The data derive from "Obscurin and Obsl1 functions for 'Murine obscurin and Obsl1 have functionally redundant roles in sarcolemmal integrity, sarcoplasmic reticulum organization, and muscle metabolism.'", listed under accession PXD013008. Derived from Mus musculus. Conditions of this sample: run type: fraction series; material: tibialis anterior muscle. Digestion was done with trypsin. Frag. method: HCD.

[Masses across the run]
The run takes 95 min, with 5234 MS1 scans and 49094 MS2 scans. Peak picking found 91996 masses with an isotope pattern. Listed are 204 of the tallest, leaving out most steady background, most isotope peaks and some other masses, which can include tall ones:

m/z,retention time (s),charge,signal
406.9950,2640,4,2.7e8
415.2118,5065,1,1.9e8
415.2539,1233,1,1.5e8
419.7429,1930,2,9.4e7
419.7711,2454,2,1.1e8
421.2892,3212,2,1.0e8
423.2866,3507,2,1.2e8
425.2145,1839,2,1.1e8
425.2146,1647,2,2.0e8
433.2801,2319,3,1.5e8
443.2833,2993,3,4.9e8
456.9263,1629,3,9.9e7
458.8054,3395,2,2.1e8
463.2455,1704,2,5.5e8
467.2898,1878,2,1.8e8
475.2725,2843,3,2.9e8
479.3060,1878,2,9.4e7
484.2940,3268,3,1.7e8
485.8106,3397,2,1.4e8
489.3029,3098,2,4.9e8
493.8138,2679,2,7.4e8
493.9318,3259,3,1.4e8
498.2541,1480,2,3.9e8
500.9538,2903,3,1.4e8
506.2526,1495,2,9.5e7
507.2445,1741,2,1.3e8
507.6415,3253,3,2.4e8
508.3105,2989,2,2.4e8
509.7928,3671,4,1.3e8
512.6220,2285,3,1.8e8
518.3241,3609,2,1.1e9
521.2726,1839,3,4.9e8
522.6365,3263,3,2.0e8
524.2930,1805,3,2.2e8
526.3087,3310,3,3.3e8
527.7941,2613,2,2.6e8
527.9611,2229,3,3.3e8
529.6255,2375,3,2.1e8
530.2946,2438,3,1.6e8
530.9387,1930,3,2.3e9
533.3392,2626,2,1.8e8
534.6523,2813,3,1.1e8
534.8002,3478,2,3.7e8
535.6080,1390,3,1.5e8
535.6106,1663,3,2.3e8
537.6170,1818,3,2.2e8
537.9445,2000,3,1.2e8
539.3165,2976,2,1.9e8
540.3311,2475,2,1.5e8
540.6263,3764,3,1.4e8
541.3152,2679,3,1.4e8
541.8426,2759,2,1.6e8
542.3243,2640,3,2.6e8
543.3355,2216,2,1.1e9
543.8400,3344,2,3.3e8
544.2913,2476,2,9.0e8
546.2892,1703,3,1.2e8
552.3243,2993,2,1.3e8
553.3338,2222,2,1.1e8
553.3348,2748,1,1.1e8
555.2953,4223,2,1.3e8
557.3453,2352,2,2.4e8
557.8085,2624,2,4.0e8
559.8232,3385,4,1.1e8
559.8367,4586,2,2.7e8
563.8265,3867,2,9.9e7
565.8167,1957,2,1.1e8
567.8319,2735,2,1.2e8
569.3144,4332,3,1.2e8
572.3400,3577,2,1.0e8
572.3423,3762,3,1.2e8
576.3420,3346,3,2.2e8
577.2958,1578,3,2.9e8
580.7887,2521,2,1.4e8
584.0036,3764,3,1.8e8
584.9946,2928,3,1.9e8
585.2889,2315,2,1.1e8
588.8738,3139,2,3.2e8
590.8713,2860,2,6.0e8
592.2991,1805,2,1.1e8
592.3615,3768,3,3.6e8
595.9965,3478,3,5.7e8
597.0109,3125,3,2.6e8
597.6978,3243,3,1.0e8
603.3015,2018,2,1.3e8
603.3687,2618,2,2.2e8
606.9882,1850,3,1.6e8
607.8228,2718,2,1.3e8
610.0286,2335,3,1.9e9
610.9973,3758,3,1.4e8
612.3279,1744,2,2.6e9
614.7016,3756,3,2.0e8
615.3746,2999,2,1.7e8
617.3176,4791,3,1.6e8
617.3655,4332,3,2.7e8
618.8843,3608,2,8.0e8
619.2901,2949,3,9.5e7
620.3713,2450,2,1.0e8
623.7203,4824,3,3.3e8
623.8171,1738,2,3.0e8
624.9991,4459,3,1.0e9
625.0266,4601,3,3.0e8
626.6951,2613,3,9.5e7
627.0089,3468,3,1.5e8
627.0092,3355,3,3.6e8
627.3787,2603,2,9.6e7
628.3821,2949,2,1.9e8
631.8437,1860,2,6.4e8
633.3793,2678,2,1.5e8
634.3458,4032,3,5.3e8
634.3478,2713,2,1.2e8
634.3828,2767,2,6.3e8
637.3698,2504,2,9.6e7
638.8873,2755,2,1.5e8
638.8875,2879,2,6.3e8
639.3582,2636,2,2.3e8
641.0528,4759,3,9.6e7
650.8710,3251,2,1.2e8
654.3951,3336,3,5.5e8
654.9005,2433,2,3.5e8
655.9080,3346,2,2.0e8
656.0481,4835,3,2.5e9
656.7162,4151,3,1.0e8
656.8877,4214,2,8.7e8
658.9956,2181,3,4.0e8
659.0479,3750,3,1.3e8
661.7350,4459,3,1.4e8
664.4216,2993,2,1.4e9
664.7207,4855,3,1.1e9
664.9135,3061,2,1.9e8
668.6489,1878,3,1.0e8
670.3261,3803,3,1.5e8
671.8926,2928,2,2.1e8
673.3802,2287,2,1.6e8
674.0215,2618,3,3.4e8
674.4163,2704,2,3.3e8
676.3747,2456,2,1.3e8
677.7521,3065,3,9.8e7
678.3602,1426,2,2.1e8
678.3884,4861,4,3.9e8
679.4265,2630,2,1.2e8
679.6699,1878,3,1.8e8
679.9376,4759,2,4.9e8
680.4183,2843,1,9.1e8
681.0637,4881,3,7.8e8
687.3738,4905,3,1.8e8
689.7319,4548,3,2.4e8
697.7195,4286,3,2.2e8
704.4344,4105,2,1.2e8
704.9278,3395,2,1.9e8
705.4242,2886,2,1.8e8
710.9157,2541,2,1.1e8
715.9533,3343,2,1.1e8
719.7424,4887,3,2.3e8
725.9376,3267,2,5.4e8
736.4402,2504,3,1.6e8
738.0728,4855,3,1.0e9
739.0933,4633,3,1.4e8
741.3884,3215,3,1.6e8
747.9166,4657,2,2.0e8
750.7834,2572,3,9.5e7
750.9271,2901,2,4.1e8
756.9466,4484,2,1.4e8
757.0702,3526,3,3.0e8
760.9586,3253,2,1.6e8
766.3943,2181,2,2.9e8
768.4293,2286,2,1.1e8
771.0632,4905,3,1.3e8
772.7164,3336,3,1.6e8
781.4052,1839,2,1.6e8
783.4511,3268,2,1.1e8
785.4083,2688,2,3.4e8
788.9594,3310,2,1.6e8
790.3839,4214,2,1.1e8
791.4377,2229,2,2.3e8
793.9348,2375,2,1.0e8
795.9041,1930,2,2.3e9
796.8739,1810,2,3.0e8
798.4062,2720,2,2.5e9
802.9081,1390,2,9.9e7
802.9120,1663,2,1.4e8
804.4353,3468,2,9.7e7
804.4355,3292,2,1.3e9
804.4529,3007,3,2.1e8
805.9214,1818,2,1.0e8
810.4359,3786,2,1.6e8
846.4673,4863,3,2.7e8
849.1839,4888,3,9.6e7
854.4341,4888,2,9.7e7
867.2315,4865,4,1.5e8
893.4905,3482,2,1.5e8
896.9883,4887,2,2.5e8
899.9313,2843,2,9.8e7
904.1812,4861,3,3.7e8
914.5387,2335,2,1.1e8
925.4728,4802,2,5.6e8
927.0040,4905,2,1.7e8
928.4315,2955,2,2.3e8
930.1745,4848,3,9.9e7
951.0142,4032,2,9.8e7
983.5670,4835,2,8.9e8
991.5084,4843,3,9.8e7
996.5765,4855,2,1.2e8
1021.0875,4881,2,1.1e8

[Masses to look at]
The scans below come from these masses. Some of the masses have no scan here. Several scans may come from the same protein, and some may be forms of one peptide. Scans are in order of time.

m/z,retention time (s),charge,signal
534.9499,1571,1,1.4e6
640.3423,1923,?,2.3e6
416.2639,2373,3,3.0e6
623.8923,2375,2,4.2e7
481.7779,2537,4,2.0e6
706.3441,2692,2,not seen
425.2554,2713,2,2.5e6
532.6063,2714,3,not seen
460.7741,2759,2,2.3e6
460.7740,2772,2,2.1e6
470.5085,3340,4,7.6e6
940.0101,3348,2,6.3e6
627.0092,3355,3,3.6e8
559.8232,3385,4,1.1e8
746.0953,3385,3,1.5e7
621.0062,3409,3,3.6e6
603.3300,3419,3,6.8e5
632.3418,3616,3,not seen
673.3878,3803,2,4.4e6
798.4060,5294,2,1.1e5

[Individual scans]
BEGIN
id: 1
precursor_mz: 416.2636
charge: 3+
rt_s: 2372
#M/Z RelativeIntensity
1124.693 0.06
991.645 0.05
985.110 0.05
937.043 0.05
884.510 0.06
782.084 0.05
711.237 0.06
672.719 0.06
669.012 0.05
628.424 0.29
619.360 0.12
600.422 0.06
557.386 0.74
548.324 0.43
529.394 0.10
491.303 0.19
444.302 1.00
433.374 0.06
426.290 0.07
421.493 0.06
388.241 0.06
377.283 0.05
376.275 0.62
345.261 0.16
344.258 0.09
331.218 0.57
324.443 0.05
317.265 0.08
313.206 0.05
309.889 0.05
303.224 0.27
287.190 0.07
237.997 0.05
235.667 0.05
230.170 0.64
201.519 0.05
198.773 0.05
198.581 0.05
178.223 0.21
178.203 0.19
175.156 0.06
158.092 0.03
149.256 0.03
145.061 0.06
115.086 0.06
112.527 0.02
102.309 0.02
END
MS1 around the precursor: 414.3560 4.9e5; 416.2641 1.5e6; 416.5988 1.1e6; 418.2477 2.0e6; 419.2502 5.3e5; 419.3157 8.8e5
Marked peaks:
y1 +K[+229.1629]: 376.275
y2 +D: 491.303
y3 +G: 548.324
y4 +A: 619.360
b1 +[+229.1629]-T: 331.218
b2 +L: 444.302
b3 +L: 557.386
b4 +A: 628.424
b2-H2O: 426.290
a1: 303.224
a3: 529.394
tag ion: 230.170
Proposed sequence: [+229.1629]-TLLAAGDK[+229.1629] (confidence 99%)
From: Parvalbumin alpha (Pvalb, P32848)

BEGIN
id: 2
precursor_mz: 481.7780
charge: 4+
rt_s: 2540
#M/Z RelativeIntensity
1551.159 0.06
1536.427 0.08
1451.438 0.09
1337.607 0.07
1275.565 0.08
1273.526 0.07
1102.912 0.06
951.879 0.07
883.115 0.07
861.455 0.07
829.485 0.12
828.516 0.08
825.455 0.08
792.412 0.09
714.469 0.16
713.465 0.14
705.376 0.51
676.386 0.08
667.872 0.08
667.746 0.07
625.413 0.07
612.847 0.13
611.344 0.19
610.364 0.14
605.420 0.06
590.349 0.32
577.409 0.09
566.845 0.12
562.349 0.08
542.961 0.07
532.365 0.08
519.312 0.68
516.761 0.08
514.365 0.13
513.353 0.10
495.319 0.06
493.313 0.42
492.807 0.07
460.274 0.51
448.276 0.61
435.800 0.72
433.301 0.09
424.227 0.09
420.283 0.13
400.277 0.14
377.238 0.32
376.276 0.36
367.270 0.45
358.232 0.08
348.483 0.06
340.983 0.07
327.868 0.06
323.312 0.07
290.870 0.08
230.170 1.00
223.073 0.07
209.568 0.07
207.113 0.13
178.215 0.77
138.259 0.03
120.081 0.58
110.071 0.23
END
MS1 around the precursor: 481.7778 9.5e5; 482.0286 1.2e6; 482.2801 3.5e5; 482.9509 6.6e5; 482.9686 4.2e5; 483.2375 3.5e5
Marked peaks:
y1 +K[+229.1629]: 376.276
y2++ +K[+229.1629]: 367.270
y3++ +H: 435.800
y3+++: 290.870
y4++ +D: 493.313
y5++ +F: 566.845
y6++ +S: 610.364
y7++ +D: 667.872
b1 +[+229.1629]-F: 377.238
b2 +A: 448.276
b3 +A: 519.312
b4 +A: 590.349
b5 +D: 705.376
b6 +S: 792.412
a2: 420.283
immonium H: 110.071
immonium F: 120.081
tag ion: 230.170
Proposed sequence: [+229.1629]-FAAADSFDHK[+229.1629]K[+229.1629] (confidence 99%)
From: Parvalbumin alpha (Pvalb, P32848)

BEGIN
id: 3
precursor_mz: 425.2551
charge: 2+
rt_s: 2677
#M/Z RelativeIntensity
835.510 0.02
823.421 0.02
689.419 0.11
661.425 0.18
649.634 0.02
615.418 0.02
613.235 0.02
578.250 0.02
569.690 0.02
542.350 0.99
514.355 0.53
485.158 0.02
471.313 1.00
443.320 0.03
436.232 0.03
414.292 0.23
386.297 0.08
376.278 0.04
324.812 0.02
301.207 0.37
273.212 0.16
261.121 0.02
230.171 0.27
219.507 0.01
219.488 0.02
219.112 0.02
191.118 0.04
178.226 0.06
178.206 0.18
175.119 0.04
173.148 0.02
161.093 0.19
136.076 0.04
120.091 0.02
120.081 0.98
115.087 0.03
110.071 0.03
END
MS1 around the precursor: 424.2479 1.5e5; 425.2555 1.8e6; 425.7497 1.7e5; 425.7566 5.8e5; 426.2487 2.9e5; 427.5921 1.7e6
Marked peaks:
y2 +AA: 161.093
b1 +[+229.1629]-A: 301.207
b2 +I: 414.292
b3 +G: 471.313
b4 +A: 542.350
b5 +F: 689.419
a1: 273.212
a2: 386.297
a3: 443.320
a4: 514.355
a5: 661.425
int AF-CO: 191.118
int AF: 219.112
immonium F: 120.081
tag ion: 230.171
Proposed sequence: [+229.1629]-AIGAFAA (confidence 90%)
From: Parvalbumin alpha (Pvalb, P32848)

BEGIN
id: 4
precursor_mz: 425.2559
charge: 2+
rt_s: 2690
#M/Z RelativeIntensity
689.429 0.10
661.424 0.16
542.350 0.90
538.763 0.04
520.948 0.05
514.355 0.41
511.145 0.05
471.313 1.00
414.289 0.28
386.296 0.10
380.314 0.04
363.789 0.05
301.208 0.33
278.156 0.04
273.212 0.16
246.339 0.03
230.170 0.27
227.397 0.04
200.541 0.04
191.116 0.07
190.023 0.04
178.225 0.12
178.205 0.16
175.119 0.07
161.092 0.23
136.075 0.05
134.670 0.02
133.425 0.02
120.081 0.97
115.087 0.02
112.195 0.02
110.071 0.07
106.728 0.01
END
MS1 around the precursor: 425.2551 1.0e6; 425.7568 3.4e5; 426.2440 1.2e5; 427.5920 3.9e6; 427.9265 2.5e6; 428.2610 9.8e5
The same precursor as scan 3 and at about the same time. Shared peaks include scan 3's b1, b2, b3, b4 and y2.
Marked peaks:
y2 +AA: 161.092
b1 +[+229.1629]-A: 301.208
b2 +I: 414.289
b3 +G: 471.313
b4 +A: 542.350
a1: 273.212
a2: 386.296
a4: 514.355
immonium F: 120.081
tag ion: 230.170
Proposed sequence: [+229.1629]-AIGAFAA (confidence 95%)
From: Parvalbumin alpha (Pvalb, P32848)

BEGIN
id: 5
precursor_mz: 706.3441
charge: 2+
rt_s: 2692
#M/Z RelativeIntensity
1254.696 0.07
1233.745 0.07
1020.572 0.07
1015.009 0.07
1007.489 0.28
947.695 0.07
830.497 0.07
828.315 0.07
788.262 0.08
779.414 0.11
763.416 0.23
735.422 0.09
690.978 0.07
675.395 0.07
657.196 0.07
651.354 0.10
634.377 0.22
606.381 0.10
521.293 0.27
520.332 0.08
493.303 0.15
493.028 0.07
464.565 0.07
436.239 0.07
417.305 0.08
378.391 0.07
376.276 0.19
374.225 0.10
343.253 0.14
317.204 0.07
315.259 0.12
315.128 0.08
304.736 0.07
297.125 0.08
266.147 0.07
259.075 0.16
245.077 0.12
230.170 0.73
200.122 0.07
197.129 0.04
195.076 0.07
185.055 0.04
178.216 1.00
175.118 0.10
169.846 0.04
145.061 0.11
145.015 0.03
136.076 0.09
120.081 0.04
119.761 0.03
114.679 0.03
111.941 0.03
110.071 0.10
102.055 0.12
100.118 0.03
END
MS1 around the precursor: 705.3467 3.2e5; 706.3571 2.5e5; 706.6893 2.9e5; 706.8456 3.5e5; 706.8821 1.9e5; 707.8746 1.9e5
Marked peaks:
b1 +[+229.1629]-S: 317.204
b2 +G: 374.225
b3 +F: 521.293
b4 +I: 634.377
b5 +E: 763.416
b7 +ED: 1007.489
y2-H2O: 145.061
a3: 493.303
a4: 606.381
a5: 735.422
immonium E: 102.055
immonium F: 120.081
tag ion: 230.170
Proposed sequence: [+229.1629]-SGFIEEDELGS (confidence 99%)
From: Parvalbumin alpha (Pvalb, P32848)

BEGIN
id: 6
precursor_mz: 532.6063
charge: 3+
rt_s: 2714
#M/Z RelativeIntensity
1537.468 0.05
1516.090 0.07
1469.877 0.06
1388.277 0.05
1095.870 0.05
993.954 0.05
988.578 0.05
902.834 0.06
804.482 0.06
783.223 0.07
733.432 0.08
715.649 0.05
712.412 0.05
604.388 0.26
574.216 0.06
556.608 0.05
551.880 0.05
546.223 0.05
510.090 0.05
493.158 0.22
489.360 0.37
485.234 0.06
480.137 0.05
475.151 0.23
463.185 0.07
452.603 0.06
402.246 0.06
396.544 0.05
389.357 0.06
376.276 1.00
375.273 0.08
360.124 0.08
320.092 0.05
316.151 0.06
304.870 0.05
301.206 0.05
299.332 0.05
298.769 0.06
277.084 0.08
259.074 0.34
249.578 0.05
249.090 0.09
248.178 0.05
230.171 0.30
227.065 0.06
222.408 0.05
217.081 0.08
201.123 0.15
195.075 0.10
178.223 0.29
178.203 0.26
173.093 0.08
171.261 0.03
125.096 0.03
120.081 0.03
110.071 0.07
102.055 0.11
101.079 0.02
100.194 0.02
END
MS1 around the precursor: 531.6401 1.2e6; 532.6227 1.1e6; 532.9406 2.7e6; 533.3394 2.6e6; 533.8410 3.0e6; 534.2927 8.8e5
Marked peaks:
y1 +K[+229.1629]: 376.276
y2 +I: 489.360
y3 +D: 604.388
y4 +E: 733.432
b2 +[+42.0106]-SM[+15.9949]: 277.084
b4 +TD: 493.158
b2-H2O: 259.074
b3-H2O: 360.124
b4-H2O: 475.151
b5-H2O: 574.216
a1: 102.055
a2: 249.090
int LS: 201.123
int TD: 217.081
int TDV: 316.151
int M[+15.9949]TDV: 463.185
tag ion: 230.171
Proposed sequence: [+42.0106]-SM[+15.9949]TDVLSAEDIK[+229.1629] (confidence 99%)
From: Parvalbumin alpha (Pvalb, P32848)

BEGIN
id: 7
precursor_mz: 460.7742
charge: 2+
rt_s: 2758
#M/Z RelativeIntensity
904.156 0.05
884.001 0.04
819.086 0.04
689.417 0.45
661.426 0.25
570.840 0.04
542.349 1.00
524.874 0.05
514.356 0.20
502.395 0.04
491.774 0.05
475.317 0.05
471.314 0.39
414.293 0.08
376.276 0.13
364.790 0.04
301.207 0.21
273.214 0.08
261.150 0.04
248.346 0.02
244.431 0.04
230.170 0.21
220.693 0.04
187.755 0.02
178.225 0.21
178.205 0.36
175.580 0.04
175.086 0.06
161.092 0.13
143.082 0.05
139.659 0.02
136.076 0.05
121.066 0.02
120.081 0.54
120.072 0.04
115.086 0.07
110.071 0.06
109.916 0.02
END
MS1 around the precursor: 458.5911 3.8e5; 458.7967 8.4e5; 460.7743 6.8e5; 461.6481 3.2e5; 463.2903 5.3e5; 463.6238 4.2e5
Relative to scan 4, the neutral mass is about 71.04 Da heavier. Recurring here: scan 4's b1, b2, b3, b4 and y2.
Marked peaks:
y2 +AA: 161.092
b1 +[+229.1629]-A: 301.207
b2 +I: 414.293
b3 +G: 471.314
b4 +A: 542.349
b5 +F: 689.417
y2-H2O: 143.082
a1: 273.214
a4: 514.356
a5: 661.426
immonium F: 120.081
tag ion: 230.170
Proposed sequence: [+229.1629]-AIGAFAAA (confidence 99%)
From: Parvalbumin alpha (Pvalb, P32848)

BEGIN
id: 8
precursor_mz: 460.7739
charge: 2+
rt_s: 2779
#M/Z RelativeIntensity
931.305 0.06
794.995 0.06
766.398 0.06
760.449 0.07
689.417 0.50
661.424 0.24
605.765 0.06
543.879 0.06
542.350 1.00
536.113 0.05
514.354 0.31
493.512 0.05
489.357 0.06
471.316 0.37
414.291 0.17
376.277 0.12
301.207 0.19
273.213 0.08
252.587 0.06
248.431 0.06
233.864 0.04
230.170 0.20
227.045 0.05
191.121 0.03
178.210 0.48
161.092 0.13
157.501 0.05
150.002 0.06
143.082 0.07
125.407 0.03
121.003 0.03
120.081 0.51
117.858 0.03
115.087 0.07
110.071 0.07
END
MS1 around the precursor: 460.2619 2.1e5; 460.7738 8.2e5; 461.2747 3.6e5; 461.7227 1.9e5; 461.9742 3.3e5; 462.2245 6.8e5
Same precursor as scan 7 and at about the same time. Recurring here: that scan's b1, b2, b3, b4, b5 and y2.
Marked peaks:
y2 +AA: 161.092
b1 +[+229.1629]-A: 301.207
b2 +I: 414.291
b3 +G: 471.316
b4 +A: 542.350
b5 +F: 689.417
b6 +A: 760.449
y2-H2O: 143.082
a1: 273.213
a4: 514.354
a5: 661.424
immonium F: 120.081
tag ion: 230.170
Proposed sequence: [+229.1629]-AIGAFAAA (confidence 99%)
From: Parvalbumin alpha (Pvalb, P32848)

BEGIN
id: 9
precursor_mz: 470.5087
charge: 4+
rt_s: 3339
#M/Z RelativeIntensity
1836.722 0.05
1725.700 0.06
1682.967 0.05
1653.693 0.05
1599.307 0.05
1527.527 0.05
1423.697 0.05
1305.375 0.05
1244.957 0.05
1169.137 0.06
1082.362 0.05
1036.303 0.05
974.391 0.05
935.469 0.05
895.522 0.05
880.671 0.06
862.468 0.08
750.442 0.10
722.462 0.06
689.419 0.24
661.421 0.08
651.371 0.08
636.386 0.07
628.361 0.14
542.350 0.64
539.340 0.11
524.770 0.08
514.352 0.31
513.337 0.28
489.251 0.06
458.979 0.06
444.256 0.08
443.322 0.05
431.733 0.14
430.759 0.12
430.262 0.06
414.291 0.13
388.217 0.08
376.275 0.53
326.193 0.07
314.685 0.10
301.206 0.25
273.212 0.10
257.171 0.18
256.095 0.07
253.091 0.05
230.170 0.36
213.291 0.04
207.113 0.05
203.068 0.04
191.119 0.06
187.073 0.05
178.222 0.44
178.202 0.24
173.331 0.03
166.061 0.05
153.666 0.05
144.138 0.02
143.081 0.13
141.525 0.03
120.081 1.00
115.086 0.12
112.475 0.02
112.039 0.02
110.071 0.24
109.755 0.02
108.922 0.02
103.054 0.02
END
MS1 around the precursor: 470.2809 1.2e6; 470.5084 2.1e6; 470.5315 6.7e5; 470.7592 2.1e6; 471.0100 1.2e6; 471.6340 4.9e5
Compared with scan 7, this peptide measures about 958.47 Da heavier. The peaks in common include that scan's b1, b2, b4 and b5.
Marked peaks:
y1 +K[+229.1629]: 376.275
y2 +H: 513.337
y2++: 257.171
y3 +D: 628.361
y3++: 314.685
y4++ +F: 388.217
y5 +S: 862.468
y5++: 431.733
y6++ +D: 489.251
y7++ +A: 524.770
b1 +[+229.1629]-A: 301.206
b2 +I: 414.291
b4 +GA: 542.350
b5 +F: 689.419
a1: 273.212
a3: 443.322
a4: 514.352
a5: 661.421
int AA-CO: 115.086
int AA: 143.081
int AD: 187.073
int DS: 203.068
int DH: 253.091
immonium H: 110.071
immonium F: 120.081
tag ion: 230.170
Proposed sequence: [+229.1629]-AIGAFAAADSFDHK[+229.1629] (confidence 99%)
From: Parvalbumin alpha (Pvalb, P32848)

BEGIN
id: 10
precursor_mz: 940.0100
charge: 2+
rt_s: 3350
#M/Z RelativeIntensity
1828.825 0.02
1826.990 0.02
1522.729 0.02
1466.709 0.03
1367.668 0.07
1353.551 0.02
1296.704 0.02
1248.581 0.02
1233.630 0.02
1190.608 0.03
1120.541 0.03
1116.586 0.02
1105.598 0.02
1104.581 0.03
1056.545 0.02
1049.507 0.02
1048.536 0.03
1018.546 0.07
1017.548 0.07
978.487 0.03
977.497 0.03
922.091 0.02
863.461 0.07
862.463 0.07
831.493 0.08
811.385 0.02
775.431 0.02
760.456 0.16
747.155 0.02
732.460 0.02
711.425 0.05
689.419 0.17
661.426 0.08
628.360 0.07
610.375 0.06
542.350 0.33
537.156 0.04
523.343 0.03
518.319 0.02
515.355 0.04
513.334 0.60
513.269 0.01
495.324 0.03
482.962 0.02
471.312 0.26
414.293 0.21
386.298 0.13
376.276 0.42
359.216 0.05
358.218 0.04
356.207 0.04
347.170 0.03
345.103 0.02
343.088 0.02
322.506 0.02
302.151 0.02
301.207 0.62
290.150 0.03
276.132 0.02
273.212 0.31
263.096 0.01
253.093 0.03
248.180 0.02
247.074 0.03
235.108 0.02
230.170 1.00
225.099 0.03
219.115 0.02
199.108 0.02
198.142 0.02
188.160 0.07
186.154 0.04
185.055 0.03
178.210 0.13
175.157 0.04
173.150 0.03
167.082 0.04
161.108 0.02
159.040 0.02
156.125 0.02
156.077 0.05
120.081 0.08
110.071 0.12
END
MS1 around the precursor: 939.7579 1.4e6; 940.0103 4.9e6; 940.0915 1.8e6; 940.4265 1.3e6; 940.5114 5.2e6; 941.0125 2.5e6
The same neutral mass as scan 9, at another charge and at about the same time. The peaks in common include that scan's b1, b2, b4, b5, y1, y2, y3 and y5.
Marked peaks:
y1 +K[+229.1629]: 376.276
y2 +H: 513.334
y3 +D: 628.360
y4 +F: 775.431
y5 +S: 862.463
y6 +D: 977.497
y7 +A: 1048.536
y9 +AA: 1190.608
b1 +[+229.1629]-A: 301.207
b2 +I: 414.293
b3 +G: 471.312
b4 +A: 542.350
b5 +F: 689.419
b6 +A: 760.456
b7 +A: 831.493
b9 +AD: 1017.548
b10 +S: 1104.581
y2-H2O: 495.324
a1: 273.212
a2: 386.298
a5: 661.426
a6: 732.460
int AF: 219.115
int DH-CO: 225.099
int SF: 235.108
int DH: 253.093
int AFA: 290.150
int GAFA: 347.170
immonium H: 110.071
immonium F: 120.081
tag ion: 230.170
y5 iso1: 863.461
b9 iso1: 1018.546
Proposed sequence: [+229.1629]-AIGAFAAADSFDHK[+229.1629] (confidence 99%)
From: Parvalbumin alpha (Pvalb, P32848)

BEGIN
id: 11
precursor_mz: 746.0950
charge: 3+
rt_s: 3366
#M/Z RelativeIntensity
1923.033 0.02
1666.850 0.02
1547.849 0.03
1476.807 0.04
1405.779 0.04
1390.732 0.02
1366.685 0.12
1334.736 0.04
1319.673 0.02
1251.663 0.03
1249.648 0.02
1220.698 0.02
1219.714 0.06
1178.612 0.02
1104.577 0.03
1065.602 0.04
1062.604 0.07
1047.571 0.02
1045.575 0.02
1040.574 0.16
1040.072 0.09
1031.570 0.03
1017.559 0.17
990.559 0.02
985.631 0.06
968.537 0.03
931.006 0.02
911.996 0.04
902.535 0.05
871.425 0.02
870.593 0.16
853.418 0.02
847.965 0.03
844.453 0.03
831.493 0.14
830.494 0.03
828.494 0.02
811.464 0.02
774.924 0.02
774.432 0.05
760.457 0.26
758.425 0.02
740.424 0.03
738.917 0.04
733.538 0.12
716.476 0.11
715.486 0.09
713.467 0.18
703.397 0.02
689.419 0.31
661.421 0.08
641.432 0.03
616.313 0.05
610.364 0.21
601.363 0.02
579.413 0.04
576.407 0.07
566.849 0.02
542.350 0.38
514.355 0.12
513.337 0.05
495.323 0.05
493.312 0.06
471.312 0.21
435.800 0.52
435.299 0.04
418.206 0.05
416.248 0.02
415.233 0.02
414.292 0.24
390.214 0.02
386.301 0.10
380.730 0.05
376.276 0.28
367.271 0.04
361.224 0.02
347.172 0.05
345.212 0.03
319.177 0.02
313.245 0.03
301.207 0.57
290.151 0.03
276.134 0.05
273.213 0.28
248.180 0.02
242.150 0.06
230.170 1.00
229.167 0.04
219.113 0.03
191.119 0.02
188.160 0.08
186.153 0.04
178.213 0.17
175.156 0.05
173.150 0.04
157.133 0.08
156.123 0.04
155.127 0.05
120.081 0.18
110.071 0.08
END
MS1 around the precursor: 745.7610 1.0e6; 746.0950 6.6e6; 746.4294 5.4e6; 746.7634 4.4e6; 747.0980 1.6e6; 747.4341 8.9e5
Relative to scan 2, the neutral mass is about 312.18 Da heavier. Recurring here: scan 2's y1, y2++, y3++, y4++, y5++ and y6++. Moved by the same mass: that scan's b1 to 689.419 (b5 here), b2 to 760.457 (b6 here), b3 to 831.493 (b7 here), b4 to 902.535 (b8 here), b5 to 1017.559 (b9 here).
Marked peaks:
y1 +K[+229.1629]: 376.276
y2 +K[+229.1629]: 733.538
y2++: 367.271
y3 +H: 870.593
y3++: 435.800
y4 +D: 985.631
y4++: 493.312
y5++ +F: 566.849
y6 +S: 1219.714
y6++: 610.364
y7 +D: 1334.736
y8 +A: 1405.779
y8++: 703.397
y9 +A: 1476.807
y9++: 738.917
y10 +A: 1547.849
y10++: 774.432
y11++ +F: 847.965
y13++ +GA: 911.996
y14++ +I: 968.537
b1 +[+229.1629]-A: 301.207
b2 +I: 414.292
b3 +G: 471.312
b4 +A: 542.350
b5 +F: 689.419
b6 +A: 760.457
b7 +A: 831.493
b8 +A: 902.535
b9 +D: 1017.559
b10 +S: 1104.577
b11 +F: 1251.663
b12 +D: 1366.685
b14++ +HK[+229.1629]: 931.006
y6-H2O++: 601.363
a1: 273.213
a2: 386.301
a4: 514.355
a5: 661.421
p-NH3+++: 740.424
int AF-CO: 191.119
int AF: 219.113
int IGA: 242.150
int GAF: 276.134
int AFA: 290.151
int GAFA: 347.172
int HK[+229.1629]: 495.323
immonium H: 110.071
immonium F: 120.081
tag ion: 230.170
Proposed sequence: [+229.1629]-AIGAFAAADSFDHK[+229.1629]K[+229.1629] (confidence 99%)
From: Parvalbumin alpha (Pvalb, P32848)

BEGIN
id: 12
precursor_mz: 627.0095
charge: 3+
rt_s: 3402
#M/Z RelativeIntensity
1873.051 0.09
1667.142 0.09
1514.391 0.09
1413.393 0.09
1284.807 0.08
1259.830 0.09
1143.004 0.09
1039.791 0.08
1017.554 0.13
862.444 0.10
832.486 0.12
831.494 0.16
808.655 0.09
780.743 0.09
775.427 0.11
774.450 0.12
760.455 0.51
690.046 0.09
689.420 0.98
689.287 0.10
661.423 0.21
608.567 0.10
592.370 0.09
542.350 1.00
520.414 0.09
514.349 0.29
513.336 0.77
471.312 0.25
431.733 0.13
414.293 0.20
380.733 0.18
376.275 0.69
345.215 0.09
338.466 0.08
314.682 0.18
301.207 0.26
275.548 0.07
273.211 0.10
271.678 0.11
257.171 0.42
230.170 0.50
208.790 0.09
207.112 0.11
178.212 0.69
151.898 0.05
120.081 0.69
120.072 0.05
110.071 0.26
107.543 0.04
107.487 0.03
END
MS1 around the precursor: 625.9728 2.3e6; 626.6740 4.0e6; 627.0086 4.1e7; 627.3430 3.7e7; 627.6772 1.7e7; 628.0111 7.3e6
The same neutral mass as scan 9, at another charge. Shared peaks include scan 9's b2, b4, b5, y1, y2, y2++, y3++ and y5++.
Marked peaks:
y1 +K[+229.1629]: 376.275
y2 +H: 513.336
y2++: 257.171
y3++ +D: 314.682
y4 +F: 775.427
y5++ +S: 431.733
b1 +[+229.1629]-A: 301.207
b2 +I: 414.293
b3 +G: 471.312
b4 +A: 542.350
b5 +F: 689.420
b6 +A: 760.455
b7 +A: 831.494
b9 +AD: 1017.554
a1: 273.211
a5: 661.423
immonium H: 110.071
immonium F: 120.081
tag ion: 230.170
Proposed sequence: [+229.1629]-AIGAFAAADSFDHK[+229.1629] (confidence 99%)
From: Parvalbumin alpha (Pvalb, P32848)

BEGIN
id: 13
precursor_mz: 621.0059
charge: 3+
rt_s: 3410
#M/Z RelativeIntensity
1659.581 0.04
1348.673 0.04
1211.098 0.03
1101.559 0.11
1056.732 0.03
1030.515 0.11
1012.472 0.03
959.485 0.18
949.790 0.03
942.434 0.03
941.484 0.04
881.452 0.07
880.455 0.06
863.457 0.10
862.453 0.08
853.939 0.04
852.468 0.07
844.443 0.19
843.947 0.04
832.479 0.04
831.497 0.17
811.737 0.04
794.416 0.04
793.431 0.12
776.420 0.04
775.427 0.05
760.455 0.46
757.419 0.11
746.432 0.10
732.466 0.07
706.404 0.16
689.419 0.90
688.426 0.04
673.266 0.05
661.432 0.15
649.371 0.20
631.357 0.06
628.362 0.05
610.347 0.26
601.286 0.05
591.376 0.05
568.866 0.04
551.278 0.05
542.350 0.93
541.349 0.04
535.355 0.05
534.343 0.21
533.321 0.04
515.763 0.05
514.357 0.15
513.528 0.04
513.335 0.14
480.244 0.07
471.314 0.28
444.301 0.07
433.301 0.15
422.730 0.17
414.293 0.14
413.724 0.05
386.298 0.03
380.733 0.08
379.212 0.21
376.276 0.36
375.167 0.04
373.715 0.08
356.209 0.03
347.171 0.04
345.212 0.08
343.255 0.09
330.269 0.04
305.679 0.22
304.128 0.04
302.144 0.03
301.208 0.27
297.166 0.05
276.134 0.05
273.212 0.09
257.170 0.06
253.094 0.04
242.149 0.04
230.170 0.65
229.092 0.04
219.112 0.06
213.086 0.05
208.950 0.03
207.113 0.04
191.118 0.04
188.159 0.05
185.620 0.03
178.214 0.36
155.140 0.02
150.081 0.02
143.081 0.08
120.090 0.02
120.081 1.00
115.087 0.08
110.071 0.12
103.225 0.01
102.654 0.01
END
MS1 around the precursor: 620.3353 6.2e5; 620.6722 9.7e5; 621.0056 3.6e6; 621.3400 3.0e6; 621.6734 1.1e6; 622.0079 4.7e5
Marked peaks: no assignments
Proposed sequence: no reliable match

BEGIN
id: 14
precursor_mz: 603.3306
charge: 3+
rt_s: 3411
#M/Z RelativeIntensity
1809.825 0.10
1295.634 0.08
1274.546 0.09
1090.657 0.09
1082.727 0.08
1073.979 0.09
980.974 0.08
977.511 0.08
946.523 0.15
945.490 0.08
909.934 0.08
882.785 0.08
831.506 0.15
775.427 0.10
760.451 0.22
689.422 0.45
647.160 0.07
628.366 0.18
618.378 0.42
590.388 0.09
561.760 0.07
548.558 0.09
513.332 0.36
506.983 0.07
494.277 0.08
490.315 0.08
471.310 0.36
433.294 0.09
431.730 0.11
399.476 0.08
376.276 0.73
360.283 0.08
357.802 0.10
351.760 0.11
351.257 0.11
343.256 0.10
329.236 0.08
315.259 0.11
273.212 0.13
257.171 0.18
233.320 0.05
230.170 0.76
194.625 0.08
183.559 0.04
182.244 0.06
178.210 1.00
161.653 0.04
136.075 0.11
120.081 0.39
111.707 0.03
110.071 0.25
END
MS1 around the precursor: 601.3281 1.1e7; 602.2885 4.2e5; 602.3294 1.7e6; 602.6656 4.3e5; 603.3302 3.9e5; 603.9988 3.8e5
Compared with scan 10, the neutral mass is about 71.04 Da lighter. Shared peaks include scan 10's y1, y2, y3 and y4. Moved by the same mass: scan 10's b2 to 343.256 (b1 here), b4 to 471.310 (b3 here), b5 to 618.378 (b4 here), b6 to 689.422 (b5 here), b7 to 760.451 (b6 here).
Marked peaks:
y1 +K[+229.1629]: 376.276
y2 +H: 513.332
y2++: 257.171
y3 +D: 628.366
y4 +F: 775.427
y5++ +S: 431.730
b1 +[+229.1629]-I: 343.256
b3 +GA: 471.310
b4 +F: 618.378
b5 +A: 689.422
b6 +A: 760.451
b7 +A: 831.506
b8 +D: 946.523
b11 +SFD: 1295.634
a1: 315.259
a4: 590.388
immonium H: 110.071
immonium F: 120.081
tag ion: 230.170
Proposed sequence: [+229.1629]-IGAFAAADSFDHK[+229.1629] (confidence 99%)
From: Parvalbumin alpha (Pvalb, P32848)

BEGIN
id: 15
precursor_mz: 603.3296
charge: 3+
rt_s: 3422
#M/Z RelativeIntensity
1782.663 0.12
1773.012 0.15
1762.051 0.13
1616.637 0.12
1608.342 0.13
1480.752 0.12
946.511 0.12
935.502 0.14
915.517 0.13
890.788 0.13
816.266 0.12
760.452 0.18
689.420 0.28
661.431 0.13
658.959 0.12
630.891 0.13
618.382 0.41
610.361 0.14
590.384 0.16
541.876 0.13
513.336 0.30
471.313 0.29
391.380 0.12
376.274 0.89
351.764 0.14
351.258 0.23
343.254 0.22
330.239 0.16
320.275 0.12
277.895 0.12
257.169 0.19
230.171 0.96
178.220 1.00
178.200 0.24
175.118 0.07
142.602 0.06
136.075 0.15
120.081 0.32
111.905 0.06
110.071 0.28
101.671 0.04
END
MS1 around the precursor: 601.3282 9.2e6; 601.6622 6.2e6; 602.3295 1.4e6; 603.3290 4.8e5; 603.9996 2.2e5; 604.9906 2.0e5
Same precursor as scan 14 and at about the same time. The peaks in common include scan 14's b3, b4, b5, b6, b8, y1, y2 and y2++.
Marked peaks:
y1 +K[+229.1629]: 376.274
y2 +H: 513.336
y2++: 257.169
b1 +[+229.1629]-I: 343.254
b3 +GA: 471.313
b4 +F: 618.382
b5 +A: 689.420
b6 +A: 760.452
b8 +AD: 946.511
y3-H2O: 610.361
a4: 590.384
immonium H: 110.071
immonium F: 120.081
tag ion: 230.171
Proposed sequence: [+229.1629]-IGAFAAADSFDHK[+229.1629] (confidence 99%)
From: Parvalbumin alpha (Pvalb, P32848)

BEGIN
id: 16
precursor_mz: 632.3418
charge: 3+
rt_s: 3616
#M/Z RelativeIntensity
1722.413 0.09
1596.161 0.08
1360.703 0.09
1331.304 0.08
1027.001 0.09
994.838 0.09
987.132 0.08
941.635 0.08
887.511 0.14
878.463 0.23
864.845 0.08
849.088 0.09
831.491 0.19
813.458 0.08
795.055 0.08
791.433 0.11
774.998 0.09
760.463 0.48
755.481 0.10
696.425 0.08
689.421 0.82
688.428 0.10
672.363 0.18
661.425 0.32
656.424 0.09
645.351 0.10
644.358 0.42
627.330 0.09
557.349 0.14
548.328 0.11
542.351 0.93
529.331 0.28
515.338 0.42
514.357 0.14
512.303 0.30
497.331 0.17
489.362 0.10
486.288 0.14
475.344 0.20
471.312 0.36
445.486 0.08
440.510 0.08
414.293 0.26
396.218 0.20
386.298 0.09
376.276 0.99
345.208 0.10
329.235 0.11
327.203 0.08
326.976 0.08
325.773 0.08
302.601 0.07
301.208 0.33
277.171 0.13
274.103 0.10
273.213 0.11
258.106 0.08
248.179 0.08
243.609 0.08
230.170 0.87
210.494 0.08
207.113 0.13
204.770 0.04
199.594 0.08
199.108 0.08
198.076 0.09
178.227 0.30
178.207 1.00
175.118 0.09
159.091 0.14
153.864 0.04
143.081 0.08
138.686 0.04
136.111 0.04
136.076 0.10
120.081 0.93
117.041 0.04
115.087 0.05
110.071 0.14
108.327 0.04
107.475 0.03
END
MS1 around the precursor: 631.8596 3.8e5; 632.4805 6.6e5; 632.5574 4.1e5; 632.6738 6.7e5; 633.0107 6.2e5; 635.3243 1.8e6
Relative to scan 12, this peptide measures about 16.00 Da heavier. Recurring here: scan 12's b1, b2, b3, b4, b5, b6, b7 and y1. Shifted by that mass: that scan's y2 to 529.331, y4 to 791.433.
Marked peaks:
y1 +K[+229.1629]: 376.276
y2 +H[+15.9949]: 529.331
y3 +D: 644.358
y4 +F: 791.433
y4++: 396.218
y5 +S: 878.463
b1 +[+229.1629]-A: 301.208
b2 +I: 414.293
b3 +G: 471.312
b4 +A: 542.351
b5 +F: 689.421
b6 +A: 760.463
b7 +A: 831.491
y2-NH3: 512.303
y3-NH3: 627.330
a1: 273.213
a2: 386.298
a4: 514.357
a5: 661.425
int AA-CO: 115.087
int AA: 143.081
int ADS: 274.103
immonium H: 110.071
immonium F: 120.081
tag ion: 230.170
Proposed sequence: [+229.1629]-AIGAFAAADSFDH[+15.9949]K[+229.1629] (confidence 90%)
From: Parvalbumin alpha (Pvalb, P32848)

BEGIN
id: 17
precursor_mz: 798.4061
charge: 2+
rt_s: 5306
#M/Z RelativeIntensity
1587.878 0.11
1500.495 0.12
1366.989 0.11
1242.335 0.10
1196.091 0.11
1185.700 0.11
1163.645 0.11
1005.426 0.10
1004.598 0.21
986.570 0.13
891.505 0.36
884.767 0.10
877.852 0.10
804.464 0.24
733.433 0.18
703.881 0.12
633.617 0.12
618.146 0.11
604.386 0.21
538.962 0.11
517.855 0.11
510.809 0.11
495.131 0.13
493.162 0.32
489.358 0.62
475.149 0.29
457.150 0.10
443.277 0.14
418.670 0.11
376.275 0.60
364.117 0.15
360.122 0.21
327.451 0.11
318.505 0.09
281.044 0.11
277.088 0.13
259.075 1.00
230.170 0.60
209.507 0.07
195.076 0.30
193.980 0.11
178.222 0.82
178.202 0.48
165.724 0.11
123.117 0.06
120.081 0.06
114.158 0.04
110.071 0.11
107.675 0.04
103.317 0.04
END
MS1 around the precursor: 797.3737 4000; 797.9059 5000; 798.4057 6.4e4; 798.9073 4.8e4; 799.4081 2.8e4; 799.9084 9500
Same neutral mass as scan 6, at another charge, but 43 min later. Shared peaks include scan 6's b2, b4, y1, y2, y3 and y4.
Marked peaks:
y1 +K[+229.1629]: 376.275
y2 +I: 489.358
y3 +D: 604.386
y4 +E: 733.433
y5 +A: 804.464
y6 +S: 891.505
y7 +L: 1004.598
b2 +[+42.0106]-SM[+15.9949]: 277.088
b4 +TD: 493.162
y7-H2O: 986.570
b2-H2O: 259.075
b3-H2O: 360.122
b4-H2O: 475.149
int M[+15.9949]TD: 364.117
tag ion: 230.170
Proposed sequence: [+42.0106]-SM[+15.9949]TDVLSAEDIK[+229.1629] (confidence 99%)
From: Parvalbumin alpha (Pvalb, P32848)

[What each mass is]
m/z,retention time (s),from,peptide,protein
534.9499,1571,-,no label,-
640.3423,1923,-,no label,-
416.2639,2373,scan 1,[+229.1629]-TLLAAGDK[+229.1629],Pvalb
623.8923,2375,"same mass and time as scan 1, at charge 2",[+229.1629]-TLLAAGDK[+229.1629],Pvalb
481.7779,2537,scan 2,[+229.1629]-FAAADSFDHK[+229.1629]K[+229.1629],Pvalb
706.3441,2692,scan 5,[+229.1629]-SGFIEEDELGS,Pvalb
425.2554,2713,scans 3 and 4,[+229.1629]-AIGAFAA,Pvalb
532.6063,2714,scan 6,[+42.0106]-SM[+15.9949]TDVLSAEDIK[+229.1629],Pvalb
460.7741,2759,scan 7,[+229.1629]-AIGAFAAA,Pvalb
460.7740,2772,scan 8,[+229.1629]-AIGAFAAA,Pvalb
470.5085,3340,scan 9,[+229.1629]-AIGAFAAADSFDHK[+229.1629],Pvalb
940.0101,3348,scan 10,[+229.1629]-AIGAFAAADSFDHK[+229.1629],Pvalb
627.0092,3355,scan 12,[+229.1629]-AIGAFAAADSFDHK[+229.1629],Pvalb
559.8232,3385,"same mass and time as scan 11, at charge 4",[+229.1629]-AIGAFAAADSFDHK[+229.1629]K[+229.1629],Pvalb
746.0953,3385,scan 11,[+229.1629]-AIGAFAAADSFDHK[+229.1629]K[+229.1629],Pvalb
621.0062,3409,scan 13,no label,-
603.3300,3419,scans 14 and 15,[+229.1629]-IGAFAAADSFDHK[+229.1629],Pvalb
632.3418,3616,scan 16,[+229.1629]-AIGAFAAADSFDH[+15.9949]K[+229.1629],Pvalb
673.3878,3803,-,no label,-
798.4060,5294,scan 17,[+42.0106]-SM[+15.9949]TDVLSAEDIK[+229.1629],Pvalb

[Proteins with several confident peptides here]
- Scans 1, 2, 3, 4, 5, 6, 7, 8, 9, 10, 11, 12, 14, 15, 16 and 17: 9 peptides of Parvalbumin alpha (Pvalb, P32848). These scans cover residues 2-13, 15-29, 56-66 and 85-92 of its 110 residues.